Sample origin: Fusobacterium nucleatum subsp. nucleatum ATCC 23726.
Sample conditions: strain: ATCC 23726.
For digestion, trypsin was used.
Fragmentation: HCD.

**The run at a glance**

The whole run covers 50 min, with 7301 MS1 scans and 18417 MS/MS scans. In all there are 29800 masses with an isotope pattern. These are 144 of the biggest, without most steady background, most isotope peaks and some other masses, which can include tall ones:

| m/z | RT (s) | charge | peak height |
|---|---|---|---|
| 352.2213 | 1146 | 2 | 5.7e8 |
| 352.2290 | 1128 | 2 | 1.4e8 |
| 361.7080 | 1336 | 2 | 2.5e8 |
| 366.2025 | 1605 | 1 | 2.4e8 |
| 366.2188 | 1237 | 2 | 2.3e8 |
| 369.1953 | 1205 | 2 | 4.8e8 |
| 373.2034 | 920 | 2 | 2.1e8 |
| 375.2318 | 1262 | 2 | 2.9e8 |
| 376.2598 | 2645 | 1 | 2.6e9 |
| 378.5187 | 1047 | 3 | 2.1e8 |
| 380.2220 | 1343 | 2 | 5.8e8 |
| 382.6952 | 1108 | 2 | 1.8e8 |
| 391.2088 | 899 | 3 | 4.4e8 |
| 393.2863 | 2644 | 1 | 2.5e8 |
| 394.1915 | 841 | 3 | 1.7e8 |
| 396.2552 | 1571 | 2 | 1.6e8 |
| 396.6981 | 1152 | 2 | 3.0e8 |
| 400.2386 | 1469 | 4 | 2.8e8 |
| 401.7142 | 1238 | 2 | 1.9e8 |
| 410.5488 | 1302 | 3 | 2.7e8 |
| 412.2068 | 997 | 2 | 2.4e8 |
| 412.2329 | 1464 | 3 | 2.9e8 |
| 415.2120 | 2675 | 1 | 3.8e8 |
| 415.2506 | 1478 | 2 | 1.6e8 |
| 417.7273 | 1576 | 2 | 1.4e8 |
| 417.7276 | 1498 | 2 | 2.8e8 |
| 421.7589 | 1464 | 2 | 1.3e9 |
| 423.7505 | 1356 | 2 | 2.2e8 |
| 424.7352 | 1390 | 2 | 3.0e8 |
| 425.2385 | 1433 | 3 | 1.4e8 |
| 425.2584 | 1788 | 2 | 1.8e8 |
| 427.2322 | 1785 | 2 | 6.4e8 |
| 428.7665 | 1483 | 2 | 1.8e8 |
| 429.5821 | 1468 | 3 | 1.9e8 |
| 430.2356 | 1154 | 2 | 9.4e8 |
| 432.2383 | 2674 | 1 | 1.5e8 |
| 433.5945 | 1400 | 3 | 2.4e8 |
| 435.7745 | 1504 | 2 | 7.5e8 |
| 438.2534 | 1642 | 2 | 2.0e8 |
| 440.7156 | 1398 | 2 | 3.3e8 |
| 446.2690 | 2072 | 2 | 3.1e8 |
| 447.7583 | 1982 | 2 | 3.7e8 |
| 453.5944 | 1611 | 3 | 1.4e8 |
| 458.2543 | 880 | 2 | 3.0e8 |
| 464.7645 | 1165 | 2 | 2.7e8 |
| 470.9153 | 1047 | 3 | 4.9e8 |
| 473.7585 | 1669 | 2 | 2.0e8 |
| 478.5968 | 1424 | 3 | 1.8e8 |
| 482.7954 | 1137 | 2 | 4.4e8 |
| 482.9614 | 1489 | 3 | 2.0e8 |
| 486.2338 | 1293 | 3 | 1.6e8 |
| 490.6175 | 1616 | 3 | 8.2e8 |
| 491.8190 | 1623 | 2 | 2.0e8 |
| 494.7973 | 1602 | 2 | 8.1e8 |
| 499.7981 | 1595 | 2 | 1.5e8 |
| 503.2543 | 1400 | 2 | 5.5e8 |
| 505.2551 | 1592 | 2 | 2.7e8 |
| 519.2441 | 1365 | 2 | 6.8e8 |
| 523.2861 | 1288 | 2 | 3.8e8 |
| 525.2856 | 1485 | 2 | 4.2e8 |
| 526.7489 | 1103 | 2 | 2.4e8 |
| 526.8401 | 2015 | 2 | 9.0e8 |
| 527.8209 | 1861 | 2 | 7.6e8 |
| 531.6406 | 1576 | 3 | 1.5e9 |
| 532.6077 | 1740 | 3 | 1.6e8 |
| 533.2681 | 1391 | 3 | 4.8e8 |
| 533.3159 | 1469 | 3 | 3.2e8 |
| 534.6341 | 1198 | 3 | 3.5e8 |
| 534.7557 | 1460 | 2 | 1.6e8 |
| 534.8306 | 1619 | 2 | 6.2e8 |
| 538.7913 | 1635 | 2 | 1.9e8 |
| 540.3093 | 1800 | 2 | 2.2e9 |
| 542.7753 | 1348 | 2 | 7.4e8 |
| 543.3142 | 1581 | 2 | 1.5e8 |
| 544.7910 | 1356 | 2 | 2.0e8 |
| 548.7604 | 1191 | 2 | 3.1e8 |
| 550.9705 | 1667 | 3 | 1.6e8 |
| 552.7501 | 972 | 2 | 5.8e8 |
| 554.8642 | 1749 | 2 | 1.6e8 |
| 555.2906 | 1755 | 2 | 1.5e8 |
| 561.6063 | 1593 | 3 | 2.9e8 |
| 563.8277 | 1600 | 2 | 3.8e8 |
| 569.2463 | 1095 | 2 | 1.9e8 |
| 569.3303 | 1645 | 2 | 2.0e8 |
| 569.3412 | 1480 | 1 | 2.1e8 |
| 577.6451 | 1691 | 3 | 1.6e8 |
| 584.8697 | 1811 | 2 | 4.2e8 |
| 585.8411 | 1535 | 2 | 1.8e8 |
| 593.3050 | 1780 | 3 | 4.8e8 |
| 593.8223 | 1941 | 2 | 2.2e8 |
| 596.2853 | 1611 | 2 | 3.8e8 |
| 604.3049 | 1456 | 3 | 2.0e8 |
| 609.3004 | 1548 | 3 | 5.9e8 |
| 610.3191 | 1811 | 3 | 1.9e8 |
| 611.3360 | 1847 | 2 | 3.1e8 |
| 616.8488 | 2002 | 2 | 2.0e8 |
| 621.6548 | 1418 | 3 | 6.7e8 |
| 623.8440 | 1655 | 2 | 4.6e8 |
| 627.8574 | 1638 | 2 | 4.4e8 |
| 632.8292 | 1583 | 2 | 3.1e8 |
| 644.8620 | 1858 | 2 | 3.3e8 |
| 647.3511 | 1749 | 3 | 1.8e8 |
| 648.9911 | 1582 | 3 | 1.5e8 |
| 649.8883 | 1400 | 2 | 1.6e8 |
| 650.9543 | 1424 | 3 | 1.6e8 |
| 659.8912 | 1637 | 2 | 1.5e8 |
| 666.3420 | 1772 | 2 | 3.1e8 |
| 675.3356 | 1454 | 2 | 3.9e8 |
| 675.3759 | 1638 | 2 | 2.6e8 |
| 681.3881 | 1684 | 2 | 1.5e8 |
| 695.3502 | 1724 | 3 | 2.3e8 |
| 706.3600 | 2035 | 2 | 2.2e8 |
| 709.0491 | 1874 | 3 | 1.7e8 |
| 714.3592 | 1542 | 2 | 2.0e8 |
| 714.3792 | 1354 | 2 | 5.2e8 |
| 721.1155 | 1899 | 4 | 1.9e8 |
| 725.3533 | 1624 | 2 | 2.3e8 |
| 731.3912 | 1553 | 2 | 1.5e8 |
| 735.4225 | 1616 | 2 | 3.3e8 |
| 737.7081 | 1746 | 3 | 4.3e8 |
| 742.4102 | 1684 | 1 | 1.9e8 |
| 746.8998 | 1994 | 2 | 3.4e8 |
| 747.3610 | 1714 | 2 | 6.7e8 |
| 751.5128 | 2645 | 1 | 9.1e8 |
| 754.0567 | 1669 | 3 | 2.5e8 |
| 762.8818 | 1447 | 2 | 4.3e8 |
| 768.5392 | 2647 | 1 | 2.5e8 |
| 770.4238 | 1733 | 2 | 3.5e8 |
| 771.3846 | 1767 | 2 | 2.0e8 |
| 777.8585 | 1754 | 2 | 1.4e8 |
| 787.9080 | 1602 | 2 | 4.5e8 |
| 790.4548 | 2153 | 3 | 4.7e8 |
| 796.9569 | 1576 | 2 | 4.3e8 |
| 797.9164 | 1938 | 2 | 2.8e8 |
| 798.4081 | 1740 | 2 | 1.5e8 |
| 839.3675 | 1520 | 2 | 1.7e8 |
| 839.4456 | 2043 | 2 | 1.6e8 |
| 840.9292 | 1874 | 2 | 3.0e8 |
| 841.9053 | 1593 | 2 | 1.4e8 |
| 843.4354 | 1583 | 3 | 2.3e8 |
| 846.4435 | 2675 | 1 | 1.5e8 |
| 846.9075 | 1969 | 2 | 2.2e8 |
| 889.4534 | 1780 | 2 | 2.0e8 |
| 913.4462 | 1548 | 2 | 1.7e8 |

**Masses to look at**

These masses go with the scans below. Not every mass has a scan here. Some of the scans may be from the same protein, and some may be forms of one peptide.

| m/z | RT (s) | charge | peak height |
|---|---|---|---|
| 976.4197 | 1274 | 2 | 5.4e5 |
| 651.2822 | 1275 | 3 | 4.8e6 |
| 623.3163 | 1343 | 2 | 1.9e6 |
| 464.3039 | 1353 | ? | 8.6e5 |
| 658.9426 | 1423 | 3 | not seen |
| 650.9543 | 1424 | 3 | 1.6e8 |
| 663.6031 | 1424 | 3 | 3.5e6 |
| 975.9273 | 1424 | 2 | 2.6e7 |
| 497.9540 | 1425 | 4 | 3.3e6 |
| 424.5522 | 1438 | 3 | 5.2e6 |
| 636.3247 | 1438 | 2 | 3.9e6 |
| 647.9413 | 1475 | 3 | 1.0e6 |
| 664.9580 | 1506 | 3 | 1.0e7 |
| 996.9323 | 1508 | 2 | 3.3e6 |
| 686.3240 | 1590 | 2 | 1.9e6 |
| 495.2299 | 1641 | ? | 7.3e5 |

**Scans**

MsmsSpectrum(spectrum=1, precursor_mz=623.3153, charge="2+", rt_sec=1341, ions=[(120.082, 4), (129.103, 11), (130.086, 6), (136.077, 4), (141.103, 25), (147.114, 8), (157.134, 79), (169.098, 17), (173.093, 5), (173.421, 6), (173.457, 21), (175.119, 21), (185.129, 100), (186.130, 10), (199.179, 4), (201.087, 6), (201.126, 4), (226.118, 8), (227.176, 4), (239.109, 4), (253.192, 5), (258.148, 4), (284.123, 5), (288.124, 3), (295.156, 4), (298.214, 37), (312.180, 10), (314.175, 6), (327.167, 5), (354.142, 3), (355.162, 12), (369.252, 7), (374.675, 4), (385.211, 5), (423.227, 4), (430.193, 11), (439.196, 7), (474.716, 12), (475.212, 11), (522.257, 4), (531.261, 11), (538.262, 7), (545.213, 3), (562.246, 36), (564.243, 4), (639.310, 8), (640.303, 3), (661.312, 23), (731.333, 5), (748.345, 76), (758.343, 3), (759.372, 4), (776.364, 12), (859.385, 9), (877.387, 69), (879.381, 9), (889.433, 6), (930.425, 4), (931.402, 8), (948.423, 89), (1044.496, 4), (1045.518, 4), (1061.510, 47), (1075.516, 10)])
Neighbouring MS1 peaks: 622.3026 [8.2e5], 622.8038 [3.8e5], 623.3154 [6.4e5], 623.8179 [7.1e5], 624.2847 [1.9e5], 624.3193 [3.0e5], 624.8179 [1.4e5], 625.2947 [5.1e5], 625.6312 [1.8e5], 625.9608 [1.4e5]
Assignments: 175.119 [y1], 312.180 [y2], 475.212 [y3], 562.246 [y4], 661.312 [y5], 748.345 [y6], 374.675 [y6(2+)], 877.387 [y7], 439.196 [y7(2+)], 948.423 [y8], 474.716 [y8(2+)], 1061.510 [y9], 531.261 [y9(2+)], 185.129 [b2], 298.214 [b3], 369.252 [b4], 295.156 [y2-NH3], 545.213 [y4-NH3], 859.385 [y7-H2O], 430.193 [y7-H2O(2+)], 931.402 [y8-NH3], 522.257 [y9-H2O(2+)], 157.134 [a2], 173.093 [internal AE-CO], 201.087 [internal AE], 227.176 [internal IL], 314.175 [internal LAE], 186.130 [b2 13C]
Call: AILAESVSM(+31.99)HR (high, 90%)
From: Acetate kinase (ackA, Q8RED7)

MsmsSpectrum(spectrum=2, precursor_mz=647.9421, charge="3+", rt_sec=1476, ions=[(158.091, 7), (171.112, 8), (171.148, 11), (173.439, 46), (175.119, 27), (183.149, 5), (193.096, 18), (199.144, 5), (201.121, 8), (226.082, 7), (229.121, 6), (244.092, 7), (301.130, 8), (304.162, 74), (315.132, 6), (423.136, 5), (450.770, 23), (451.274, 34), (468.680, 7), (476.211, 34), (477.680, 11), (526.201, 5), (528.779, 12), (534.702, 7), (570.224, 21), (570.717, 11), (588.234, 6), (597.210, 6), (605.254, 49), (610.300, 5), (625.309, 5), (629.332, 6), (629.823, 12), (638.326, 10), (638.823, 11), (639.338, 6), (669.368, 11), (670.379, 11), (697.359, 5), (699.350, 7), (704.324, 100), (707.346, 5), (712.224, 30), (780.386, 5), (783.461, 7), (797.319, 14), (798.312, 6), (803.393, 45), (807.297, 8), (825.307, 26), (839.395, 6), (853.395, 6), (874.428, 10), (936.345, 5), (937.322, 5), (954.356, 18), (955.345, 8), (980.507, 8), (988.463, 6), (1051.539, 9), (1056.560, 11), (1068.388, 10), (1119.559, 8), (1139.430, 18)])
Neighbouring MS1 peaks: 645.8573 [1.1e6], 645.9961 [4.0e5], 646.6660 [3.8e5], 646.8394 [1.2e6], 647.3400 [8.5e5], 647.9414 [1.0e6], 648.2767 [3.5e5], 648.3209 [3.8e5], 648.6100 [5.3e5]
Assignments: 175.119 [y1], 304.162 [y2], 476.211 [y4], 605.254 [y5], 704.324 [y6], 803.393 [y7], 874.428 [y8], 988.463 [y9], 712.224 [b6], 825.307 [b7], 954.356 [b8], 477.680 [b8(2+)], 1068.388 [b9], 534.702 [b9(2+)], 1139.430 [b10], 570.224 [b10(2+)], 158.091 [y1-NH3], 588.234 [y5-NH3], 807.297 [b7-H2O], 936.345 [b8-H2O], 937.322 [b8-NH3], 468.680 [b8-H2O(2+)], 171.112 [internal AV], 171.148 [internal VV-CO], 199.144 [internal VV], 226.082 [internal EN-H2O], 229.121 [internal DL], 244.092 [internal EN], 315.132 [internal ENA]
Call: SSDC(+47.98)RDLENAVVEGDER (moderate, 80%)
From: Acetate kinase (ackA, Q8RED7), if the peptide is right

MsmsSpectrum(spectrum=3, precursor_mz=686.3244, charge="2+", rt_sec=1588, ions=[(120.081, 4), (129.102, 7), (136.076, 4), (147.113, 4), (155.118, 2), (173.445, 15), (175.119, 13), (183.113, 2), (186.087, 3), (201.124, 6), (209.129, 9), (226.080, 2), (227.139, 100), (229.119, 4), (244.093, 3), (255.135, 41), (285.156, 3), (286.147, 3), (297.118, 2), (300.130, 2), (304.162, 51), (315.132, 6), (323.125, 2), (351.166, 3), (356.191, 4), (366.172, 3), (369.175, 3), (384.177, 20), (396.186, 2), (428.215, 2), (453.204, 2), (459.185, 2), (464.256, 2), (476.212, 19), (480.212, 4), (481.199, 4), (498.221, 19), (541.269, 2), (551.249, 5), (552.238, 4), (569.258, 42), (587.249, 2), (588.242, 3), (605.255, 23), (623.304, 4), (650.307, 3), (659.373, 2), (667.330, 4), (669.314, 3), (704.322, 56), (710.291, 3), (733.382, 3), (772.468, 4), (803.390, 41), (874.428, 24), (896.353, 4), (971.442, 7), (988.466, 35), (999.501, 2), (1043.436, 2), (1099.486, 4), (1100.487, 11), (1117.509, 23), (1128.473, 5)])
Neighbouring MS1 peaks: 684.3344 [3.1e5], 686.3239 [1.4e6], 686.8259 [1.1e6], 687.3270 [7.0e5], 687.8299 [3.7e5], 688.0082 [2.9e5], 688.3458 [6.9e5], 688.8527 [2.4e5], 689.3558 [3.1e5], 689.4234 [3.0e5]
Assignments: 175.119 [y1], 304.162 [y2], 476.212 [y4], 605.255 [y5], 704.322 [y6], 803.390 [y7], 874.428 [y8], 988.466 [y9], 1117.509 [y10], 255.135 [b2], 384.177 [b3], 498.221 [b4], 569.258 [b5], 459.185 [y4-NH3], 971.442 [y9-NH3], 1100.487 [y10-NH3], 480.212 [b4-H2O], 551.249 [b5-H2O], 227.139 [a2], 186.087 [internal NA], 201.124 [internal VE-CO], 229.119 [internal VE], 244.093 [internal EN], 285.156 [internal NAV], 297.118 [internal ENA-H2O], 315.132 [internal ENA], 428.215 [internal LENA]
Call: (+26.02)-DLENAVVEGDER (low, 50%)
From: Acetate kinase (ackA, Q8RED7), if the peptide is right

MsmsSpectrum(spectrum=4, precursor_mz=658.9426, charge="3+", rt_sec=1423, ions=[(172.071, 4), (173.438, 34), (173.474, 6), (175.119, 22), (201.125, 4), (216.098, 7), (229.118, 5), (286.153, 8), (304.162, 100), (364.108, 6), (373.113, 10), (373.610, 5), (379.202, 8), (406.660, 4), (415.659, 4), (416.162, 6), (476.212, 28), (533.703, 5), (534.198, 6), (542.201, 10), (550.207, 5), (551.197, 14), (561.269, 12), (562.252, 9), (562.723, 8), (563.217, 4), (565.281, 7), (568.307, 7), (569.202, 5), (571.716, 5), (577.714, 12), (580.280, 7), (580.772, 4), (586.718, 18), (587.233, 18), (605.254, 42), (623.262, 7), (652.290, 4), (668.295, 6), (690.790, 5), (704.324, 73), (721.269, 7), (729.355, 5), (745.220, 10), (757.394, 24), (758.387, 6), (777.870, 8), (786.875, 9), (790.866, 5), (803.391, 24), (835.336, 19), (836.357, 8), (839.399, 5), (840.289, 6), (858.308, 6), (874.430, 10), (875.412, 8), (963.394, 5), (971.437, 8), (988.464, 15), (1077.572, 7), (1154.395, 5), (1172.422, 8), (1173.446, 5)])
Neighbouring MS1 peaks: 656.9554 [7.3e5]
Assignments: 175.119 [y1], 304.162 [y2], 476.212 [y4], 605.254 [y5], 704.324 [y6], 803.391 [y7], 874.430 [y8], 988.464 [y9], 745.220 [b6], 373.113 [b6(2+)], 858.308 [b7], 551.197 [b9(2+)], 1172.422 [b10], 586.718 [b10(2+)], 286.153 [y2-H2O], 971.437 [y9-NH3], 364.108 [b6-H2O(2+)], 840.289 [b7-H2O], 577.714 [b10-H2O(2+)], 201.125 [internal DL-CO], 229.118 [internal DL]
Call: SSDC(+57.02)RDLENAVVEGDER and an aluminium ion in place of three protons (+23.958 Da), position not fixed by the fragments (high, 90%)
From: Acetate kinase (ackA, Q8RED7)

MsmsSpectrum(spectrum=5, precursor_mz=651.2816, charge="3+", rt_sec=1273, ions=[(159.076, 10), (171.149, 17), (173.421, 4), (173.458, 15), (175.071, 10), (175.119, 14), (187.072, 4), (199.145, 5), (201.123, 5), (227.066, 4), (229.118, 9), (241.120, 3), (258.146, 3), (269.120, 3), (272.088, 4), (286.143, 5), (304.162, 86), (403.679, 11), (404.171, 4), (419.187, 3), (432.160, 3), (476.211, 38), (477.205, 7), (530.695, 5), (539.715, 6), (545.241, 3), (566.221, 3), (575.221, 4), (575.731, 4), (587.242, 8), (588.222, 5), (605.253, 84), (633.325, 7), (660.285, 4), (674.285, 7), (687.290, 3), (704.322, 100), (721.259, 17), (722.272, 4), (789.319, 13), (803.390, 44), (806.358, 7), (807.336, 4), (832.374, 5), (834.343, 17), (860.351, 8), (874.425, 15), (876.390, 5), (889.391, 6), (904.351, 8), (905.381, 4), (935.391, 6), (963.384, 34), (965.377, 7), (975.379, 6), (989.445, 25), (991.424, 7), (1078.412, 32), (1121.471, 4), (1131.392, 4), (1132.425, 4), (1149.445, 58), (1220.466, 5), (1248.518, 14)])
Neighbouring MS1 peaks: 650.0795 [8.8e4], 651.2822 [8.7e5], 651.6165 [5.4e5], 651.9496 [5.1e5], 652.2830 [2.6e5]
Against scan 4, the neutral mass is about 22.98 Da lighter. The peaks in common include scan 4's y1, y2, y4, y5, y6, y7 and y8. Shifted by that mass, divided by the ion's charge: scan 4's b9(2+) to 539.715, b10 to 1149.445, b10(2+) to 575.221.
Assignments: 175.119 [y1], 304.162 [y2], 419.187 [y3], 476.211 [y4], 605.253 [y5], 704.322 [y6], 803.390 [y7], 874.425 [y8], 989.445 [y9], 889.391 [y15(2+)], 175.071 [b2], 721.259 [b6], 834.343 [b7], 963.384 [b8], 1078.412 [b9], 539.715 [b9(2+)], 1149.445 [b10], 575.221 [b10(2+)], 1248.518 [b11], 587.242 [y5-H2O], 687.290 [y6-NH3], 272.088 [b3-H2O], 588.222 [b5-H2O], 1132.425 [b10-NH3], 566.221 [b10-H2O(2+)], 935.391 [a8], 159.076 [internal N(+0.98)A-CO], 171.149 [internal VV-CO], 187.072 [internal N(+0.98)A], 199.145 [internal VV], 201.123 [internal DL-CO], 229.118 [internal DL]
Call: SSDC(+57.02)RDLEN(+0.98)AVVEGDER (very high, 99%)
From: Acetate kinase (ackA, Q8RED7)

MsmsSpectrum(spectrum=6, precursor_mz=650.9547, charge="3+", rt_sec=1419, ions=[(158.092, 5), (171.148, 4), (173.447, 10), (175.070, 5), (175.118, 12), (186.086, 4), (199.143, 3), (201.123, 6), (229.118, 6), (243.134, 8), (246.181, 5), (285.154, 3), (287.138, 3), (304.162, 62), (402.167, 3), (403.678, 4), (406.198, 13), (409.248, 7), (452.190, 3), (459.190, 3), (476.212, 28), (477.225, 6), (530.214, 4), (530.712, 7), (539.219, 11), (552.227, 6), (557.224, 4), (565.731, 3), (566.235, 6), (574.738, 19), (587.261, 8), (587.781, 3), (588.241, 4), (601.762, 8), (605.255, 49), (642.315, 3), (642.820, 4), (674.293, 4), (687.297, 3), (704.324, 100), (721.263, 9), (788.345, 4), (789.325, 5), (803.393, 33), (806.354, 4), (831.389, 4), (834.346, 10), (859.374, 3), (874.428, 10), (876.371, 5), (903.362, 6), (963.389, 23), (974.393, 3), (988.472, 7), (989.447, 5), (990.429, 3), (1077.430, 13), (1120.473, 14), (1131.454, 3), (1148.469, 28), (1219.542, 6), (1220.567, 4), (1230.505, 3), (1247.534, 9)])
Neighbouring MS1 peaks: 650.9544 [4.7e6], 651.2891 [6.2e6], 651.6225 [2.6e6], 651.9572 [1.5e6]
Relative to scan 5, the neutral mass is about 0.98 Da lighter. Shared peaks include scan 5's b8, y1, y2, y4, y5, y6, y7 and y8. Moved by the same mass, divided by the ion's charge: that scan's b9 to 1077.430, b9(2+) to 539.219, b10 to 1148.469, b10(2+) to 574.738, b11 to 1247.534.
Assignments: 175.118 [y1], 304.162 [y2], 476.212 [y4], 605.255 [y5], 704.324 [y6], 803.393 [y7], 874.428 [y8], 988.472 [y9], 831.389 [y14(2+)], 175.070 [b2], 721.263 [b6], 834.346 [b7], 963.389 [b8], 1077.430 [b9], 539.219 [b9(2+)], 1148.469 [b10], 574.738 [b10(2+)], 1247.534 [b11], 158.092 [y1-NH3], 287.138 [y2-NH3], 402.167 [y3-NH3], 459.190 [y4-NH3], 687.297 [y6-NH3], 530.214 [b9-H2O(2+)], 530.712 [b9-NH3(2+)], 565.731 [b10-H2O(2+)], 1230.505 [b11-NH3], 806.354 [a7], 1120.473 [a10], 1219.542 [a11], 171.148 [internal VV-CO], 186.086 [internal NA], 199.143 [internal VV], 201.123 [internal DL-CO], 229.118 [internal DL], 243.134 [internal LE]
Call: SSDC(+57.02)RDLENAVVEGDER (very high, 99%)
From: Acetate kinase (ackA, Q8RED7)

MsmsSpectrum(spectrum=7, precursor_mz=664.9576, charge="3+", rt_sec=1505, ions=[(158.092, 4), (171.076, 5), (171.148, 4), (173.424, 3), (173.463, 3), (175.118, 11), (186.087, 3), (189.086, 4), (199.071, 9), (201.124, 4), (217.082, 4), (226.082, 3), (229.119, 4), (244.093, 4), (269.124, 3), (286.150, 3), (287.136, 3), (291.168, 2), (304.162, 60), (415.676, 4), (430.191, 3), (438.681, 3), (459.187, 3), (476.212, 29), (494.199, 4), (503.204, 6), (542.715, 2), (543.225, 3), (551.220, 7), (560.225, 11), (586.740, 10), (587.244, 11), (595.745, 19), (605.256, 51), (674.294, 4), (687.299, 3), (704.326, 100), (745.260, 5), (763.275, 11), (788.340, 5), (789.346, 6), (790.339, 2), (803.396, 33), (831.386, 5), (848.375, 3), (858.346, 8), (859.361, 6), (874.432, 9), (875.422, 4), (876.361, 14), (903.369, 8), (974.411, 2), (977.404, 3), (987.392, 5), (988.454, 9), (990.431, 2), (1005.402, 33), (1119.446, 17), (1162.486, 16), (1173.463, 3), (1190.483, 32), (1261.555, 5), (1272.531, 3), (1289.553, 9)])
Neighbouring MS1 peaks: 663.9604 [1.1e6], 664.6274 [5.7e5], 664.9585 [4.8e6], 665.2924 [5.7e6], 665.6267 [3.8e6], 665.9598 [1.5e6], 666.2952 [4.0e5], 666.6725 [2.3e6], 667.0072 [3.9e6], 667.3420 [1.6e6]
Against scan 6, the neutral mass is about 42.01 Da heavier. The peaks in common include scan 6's y1, y2, y4, y5, y6, y7, y8 and y14(2+). Moved by the same mass: that scan's b2 to 217.082, b6 to 763.275, b7 to 876.361, b8 to 1005.402, b9 to 1119.446.
Assignments: 175.118 [y1], 304.162 [y2], 476.212 [y4], 605.256 [y5], 704.326 [y6], 803.396 [y7], 874.432 [y8], 831.386 [y14(2+)], 217.082 [b2], 763.275 [b6], 876.361 [b7], 438.681 [b7(2+)], 1005.402 [b8], 503.204 [b8(2+)], 1119.446 [b9], 560.225 [b9(2+)], 1190.483 [b10], 595.745 [b10(2+)], 1289.553 [b11], 158.092 [y1-NH3], 286.150 [y2-H2O], 287.136 [y2-NH3], 459.187 [y4-NH3], 587.244 [y5-H2O], 687.299 [y6-NH3], 199.071 [b2-H2O], 745.260 [b6-H2O], 858.346 [b7-H2O], 987.392 [b8-H2O], 494.199 [b8-H2O(2+)], 551.220 [b9-H2O(2+)], 1173.463 [b10-NH3], 586.740 [b10-H2O(2+)], 1272.531 [b11-NH3], 189.086 [a2], 977.404 [a8], 1162.486 [a10], 1261.555 [a11], 186.087 [internal NA], 201.124 [internal DL-CO], 226.082 [internal EN-H2O], 229.119 [internal DL], 244.093 [internal EN]
Call: (+42.01)-SSDC(+57.02)RDLENAVVEGDER (high, 85%)
From: Acetate kinase (ackA, Q8RED7)

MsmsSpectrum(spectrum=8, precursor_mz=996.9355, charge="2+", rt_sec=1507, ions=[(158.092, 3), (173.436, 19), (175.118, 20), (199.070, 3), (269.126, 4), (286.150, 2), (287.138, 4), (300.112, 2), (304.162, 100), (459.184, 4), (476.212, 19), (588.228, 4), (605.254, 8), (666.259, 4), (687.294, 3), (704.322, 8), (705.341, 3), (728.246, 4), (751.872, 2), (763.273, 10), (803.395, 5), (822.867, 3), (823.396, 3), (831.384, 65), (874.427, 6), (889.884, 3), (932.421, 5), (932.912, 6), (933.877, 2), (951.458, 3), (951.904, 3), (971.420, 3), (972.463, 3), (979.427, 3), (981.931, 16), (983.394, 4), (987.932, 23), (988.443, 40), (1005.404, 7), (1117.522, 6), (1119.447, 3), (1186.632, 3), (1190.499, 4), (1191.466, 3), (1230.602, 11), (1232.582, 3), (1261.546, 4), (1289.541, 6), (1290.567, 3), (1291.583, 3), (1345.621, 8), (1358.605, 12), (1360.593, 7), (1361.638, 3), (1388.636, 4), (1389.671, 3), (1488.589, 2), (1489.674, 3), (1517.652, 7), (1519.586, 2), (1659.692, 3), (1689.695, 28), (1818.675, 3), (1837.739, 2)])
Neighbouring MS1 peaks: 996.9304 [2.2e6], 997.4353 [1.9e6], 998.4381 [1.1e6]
The same neutral mass as scan 7, in a different charge state and at about the same time. The peaks in common include scan 7's y1, y2, y4, y5, y6, y7, y8 and y14(2+).
Assignments: 175.118 [y1], 304.162 [y2], 476.212 [y4], 605.254 [y5], 704.322 [y6], 803.395 [y7], 874.427 [y8], 1117.522 [y10], 1230.602 [y11], 1345.621 [y12], 831.384 [y14(2+)], 932.421 [y16(2+)], 763.273 [b6], 1005.404 [b8], 1119.447 [b9], 1289.541 [b11], 1388.636 [b12], 1517.652 [b13], 1689.695 [b15], 158.092 [y1-NH3], 286.150 [y2-H2O], 287.138 [y2-NH3], 459.184 [y4-NH3], 588.228 [y5-NH3], 687.294 [y6-NH3], 822.867 [y14-NH3(2+)], 199.070 [b2-H2O], 1261.546 [a11], 987.932 [p-H2O(2+)], 988.443 [p-H2O(2+) 13C]
Call: (+42.01)-SSDC(+57.02)RDLENAVVEGDER (high, 90%)
From: Acetate kinase (ackA, Q8RED7)

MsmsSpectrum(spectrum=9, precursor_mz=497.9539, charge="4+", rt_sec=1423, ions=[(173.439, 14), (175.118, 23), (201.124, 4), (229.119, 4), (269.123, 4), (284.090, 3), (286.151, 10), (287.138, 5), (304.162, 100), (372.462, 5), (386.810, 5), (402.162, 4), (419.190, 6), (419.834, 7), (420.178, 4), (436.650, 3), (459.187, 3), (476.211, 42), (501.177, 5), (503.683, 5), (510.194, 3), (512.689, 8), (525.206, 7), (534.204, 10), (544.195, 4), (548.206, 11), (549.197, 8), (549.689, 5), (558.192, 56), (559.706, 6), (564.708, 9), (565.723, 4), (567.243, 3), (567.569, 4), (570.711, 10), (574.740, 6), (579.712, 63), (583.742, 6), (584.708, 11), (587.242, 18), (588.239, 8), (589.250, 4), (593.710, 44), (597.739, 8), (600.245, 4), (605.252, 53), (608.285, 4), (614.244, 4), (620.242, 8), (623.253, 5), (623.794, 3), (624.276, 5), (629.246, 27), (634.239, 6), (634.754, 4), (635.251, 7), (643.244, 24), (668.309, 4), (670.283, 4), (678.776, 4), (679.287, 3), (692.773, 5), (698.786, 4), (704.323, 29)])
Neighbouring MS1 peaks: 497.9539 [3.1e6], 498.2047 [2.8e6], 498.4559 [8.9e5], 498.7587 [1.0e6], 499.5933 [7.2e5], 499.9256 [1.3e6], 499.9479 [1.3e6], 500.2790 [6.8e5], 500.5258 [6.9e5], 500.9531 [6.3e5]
Relative to scan 6, the neutral mass is about 37.94 Da heavier. The peaks in common include scan 6's y1, y2, y4, y5 and y6. Shifted by that mass, divided by the ion's charge: scan 6's b9(2+) to 558.192, b10(2+) to 593.710.
Assignments: 175.118 [y1], 304.162 [y2], 419.190 [y3], 476.211 [y4], 605.252 [y5], 704.323 [y6], 436.650 [b7(2+)], 501.177 [b8(2+)], 558.192 [b9(2+)], 593.710 [b10(2+)], 643.244 [b11(2+)], 692.773 [b12(2+)], 286.151 [y2-H2O], 287.138 [y2-NH3], 402.162 [y3-NH3], 459.187 [y4-NH3], 587.242 [y5-H2O], 584.708 [b10-H2O(2+)], 634.239 [b11-H2O(2+)], 201.124 [internal DL-CO], 229.119 [internal DL]
Call: SSDC(+57.02)RDLENAVVEGDER with a calcium ion in place of two protons (+37.947 Da) (unlocalised) (high, 90%)
From: Acetate kinase (ackA, Q8RED7)

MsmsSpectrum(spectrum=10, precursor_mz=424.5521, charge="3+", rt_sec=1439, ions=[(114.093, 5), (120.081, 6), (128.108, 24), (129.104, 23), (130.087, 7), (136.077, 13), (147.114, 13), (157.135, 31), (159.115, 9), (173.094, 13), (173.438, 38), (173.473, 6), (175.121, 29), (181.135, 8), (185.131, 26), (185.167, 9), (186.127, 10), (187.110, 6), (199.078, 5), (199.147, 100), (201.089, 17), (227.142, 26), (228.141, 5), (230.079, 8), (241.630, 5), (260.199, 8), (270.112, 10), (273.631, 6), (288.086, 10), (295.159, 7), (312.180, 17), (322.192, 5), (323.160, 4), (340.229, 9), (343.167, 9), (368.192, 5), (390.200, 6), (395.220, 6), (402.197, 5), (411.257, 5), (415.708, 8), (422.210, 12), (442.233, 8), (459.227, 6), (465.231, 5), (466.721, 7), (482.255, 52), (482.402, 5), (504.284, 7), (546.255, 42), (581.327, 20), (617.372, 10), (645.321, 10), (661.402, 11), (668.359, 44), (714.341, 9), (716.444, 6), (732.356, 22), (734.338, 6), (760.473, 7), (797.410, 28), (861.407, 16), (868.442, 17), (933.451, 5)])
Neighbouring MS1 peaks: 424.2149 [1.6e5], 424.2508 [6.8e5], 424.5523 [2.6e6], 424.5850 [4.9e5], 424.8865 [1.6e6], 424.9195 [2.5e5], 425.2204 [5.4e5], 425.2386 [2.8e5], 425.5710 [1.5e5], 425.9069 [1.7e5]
Assignments: 175.121 [y1], 312.180 [y2], 459.227 [y3], 546.255 [y4], 273.631 [y4(2+)], 645.321 [y5], 323.160 [y5(2+)], 732.356 [y6], 861.407 [y7], 466.721 [y8(2+)], 227.142 [b2], 340.229 [b3], 411.257 [b4], 295.159 [y2-NH3], 395.220 [y3-CH4SO], 482.255 [y4-CH4SO], 241.630 [y4-CH4SO(2+)], 668.359 [y6-CH4SO], 714.341 [y6-H2O], 868.442 [y8-CH4SO], 199.147 [a2]
Call: (+42.01)-AILAESVSM(+15.99)HR (high, 85%)
From: Acetate kinase (ackA, Q8RED7)

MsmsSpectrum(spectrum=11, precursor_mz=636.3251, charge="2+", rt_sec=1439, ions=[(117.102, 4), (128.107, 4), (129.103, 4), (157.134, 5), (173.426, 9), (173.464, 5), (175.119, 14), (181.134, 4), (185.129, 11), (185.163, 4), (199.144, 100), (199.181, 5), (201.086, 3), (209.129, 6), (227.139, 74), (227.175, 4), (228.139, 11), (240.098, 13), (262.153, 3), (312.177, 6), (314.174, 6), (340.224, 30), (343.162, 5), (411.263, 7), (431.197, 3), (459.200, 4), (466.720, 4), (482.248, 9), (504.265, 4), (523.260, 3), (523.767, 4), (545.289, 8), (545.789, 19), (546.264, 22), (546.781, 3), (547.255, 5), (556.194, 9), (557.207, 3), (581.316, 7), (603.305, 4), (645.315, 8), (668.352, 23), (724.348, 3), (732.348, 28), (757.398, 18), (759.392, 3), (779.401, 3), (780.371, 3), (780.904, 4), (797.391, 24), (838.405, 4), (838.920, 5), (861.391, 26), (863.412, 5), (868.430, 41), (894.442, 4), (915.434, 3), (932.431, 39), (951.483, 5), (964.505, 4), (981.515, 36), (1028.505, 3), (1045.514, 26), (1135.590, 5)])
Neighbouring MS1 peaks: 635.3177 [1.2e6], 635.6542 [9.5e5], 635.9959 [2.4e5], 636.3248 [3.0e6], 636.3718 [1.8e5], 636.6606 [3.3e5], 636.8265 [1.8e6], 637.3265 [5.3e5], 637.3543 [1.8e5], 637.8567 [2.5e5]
The same neutral mass as scan 10, in a different charge state and at about the same time. The peaks in common include scan 10's b3, b4, y1, y2, y5, y6, y7 and y8(2+).
Assignments: 175.119 [y1], 312.177 [y2], 645.315 [y5], 732.348 [y6], 861.391 [y7], 431.197 [y7(2+)], 932.431 [y8], 466.720 [y8(2+)], 1045.514 [y9], 523.260 [y9(2+)], 227.139 [b2], 340.224 [b3], 411.263 [b4], 482.248 [y4-CH4SO], 581.316 [y5-CH4SO], 668.352 [y6-CH4SO], 797.391 [y7-CH4SO], 868.430 [y8-CH4SO], 981.515 [y9-CH4SO], 209.129 [b2-H2O], 199.144 [a2], 157.134 [internal LA-CO], 185.129 [internal LA], 199.181 [internal IL-CO], 201.086 [internal AE], 227.175 [internal IL], 314.174 [internal LAE]
Call: (+42.01)-AILAESVSM(+15.99)HR (moderate, 75%)
From: Acetate kinase (ackA, Q8RED7), if the peptide is right

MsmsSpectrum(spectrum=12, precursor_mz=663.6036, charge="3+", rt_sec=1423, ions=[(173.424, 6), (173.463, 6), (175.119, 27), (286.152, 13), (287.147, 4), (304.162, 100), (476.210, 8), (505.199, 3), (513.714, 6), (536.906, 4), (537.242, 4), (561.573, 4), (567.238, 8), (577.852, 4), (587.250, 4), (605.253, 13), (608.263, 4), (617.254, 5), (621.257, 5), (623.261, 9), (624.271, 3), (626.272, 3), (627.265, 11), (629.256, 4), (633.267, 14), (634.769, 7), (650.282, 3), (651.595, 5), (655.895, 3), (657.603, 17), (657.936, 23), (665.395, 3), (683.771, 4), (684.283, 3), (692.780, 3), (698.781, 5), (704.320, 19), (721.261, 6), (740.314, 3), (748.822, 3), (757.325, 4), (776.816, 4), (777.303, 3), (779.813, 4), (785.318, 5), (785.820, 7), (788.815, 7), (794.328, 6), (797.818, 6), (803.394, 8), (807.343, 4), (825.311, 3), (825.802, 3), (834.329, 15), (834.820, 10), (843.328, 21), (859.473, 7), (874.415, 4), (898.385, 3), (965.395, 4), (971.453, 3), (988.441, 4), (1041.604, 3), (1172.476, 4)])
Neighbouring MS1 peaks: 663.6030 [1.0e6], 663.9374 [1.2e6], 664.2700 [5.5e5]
The same neutral mass as scan 9, at another charge and at about the same time. A modification may sit on another residue here, which would move the fragments between the two sites. Shared peaks include that scan's b12(2+), y1, y2, y4, y5 and y6.
Assignments: 175.119 [y1], 304.162 [y2], 476.210 [y4], 605.253 [y5], 704.320 [y6], 803.394 [y7], 874.415 [y8], 634.769 [y11(2+)], 567.238 [y14(3+)], 721.261 [b6], 834.329 [b7], 692.780 [b12(2+)], 785.820 [b14(2+)], 843.328 [b15(2+)], 286.152 [y2-H2O], 587.250 [y5-H2O], 971.453 [y9-NH3], 626.272 [y11-NH3(2+)], 683.771 [b12-H2O(2+)], 776.816 [b14-H2O(2+)], 777.303 [b14-NH3(2+)], 834.820 [b15-NH3(2+)], 657.603 [p-H2O(3+)], 657.936 [p-NH3(3+)]
Call: SSDC(+57.02)RDLENAVVEGDER plus a calcium ion in place of two protons (+37.947 Da), site not determined (high, 90%)
From: Acetate kinase (ackA, Q8RED7)

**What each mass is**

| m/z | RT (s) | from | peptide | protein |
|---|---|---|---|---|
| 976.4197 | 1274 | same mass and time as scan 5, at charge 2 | SSDC(+57.02)RDLEN(+0.98)AVVEGDER | ackA |
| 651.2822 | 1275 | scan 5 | SSDC(+57.02)RDLEN(+0.98)AVVEGDER | ackA |
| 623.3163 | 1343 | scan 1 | AILAESVSM(+31.99)HR | ackA |
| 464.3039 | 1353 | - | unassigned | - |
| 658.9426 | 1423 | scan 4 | SSDC(+57.02)RDLENAVVEGDER plus an aluminium ion in place of three protons (+23.958 Da), site not determined | ackA |
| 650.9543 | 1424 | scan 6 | SSDC(+57.02)RDLENAVVEGDER | ackA |
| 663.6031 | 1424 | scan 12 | SSDC(+57.02)RDLENAVVEGDER + a calcium ion in place of two protons (+37.947 Da) (site open) | ackA |
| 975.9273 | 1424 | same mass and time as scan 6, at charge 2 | SSDC(+57.02)RDLENAVVEGDER | ackA |
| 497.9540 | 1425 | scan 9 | SSDC(+57.02)RDLENAVVEGDER + a calcium ion in place of two protons (+37.947 Da) (site open) | ackA |
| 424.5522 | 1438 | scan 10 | (+42.01)-AILAESVSM(+15.99)HR | ackA |
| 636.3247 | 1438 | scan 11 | (+42.01)-AILAESVSM(+15.99)HR (uncertain) | ackA, if the peptide is right |
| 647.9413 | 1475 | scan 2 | SSDC(+47.98)RDLENAVVEGDER (uncertain) | ackA, if the peptide is right |
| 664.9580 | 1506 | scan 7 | (+42.01)-SSDC(+57.02)RDLENAVVEGDER | ackA |
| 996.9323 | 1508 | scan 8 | (+42.01)-SSDC(+57.02)RDLENAVVEGDER | ackA |
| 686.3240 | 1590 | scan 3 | (+26.02)-DLENAVVEGDER (uncertain) | ackA, if the peptide is right |
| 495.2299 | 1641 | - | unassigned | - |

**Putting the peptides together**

- Scans 1, 4, 5, 6, 7, 8, 9, 10 and 12: 2 peptides of Acetate kinase (ackA, Q8RED7). These scans cover residues 281-308 of its 398 residues. Scans 2, 3 and 11 may belong here too.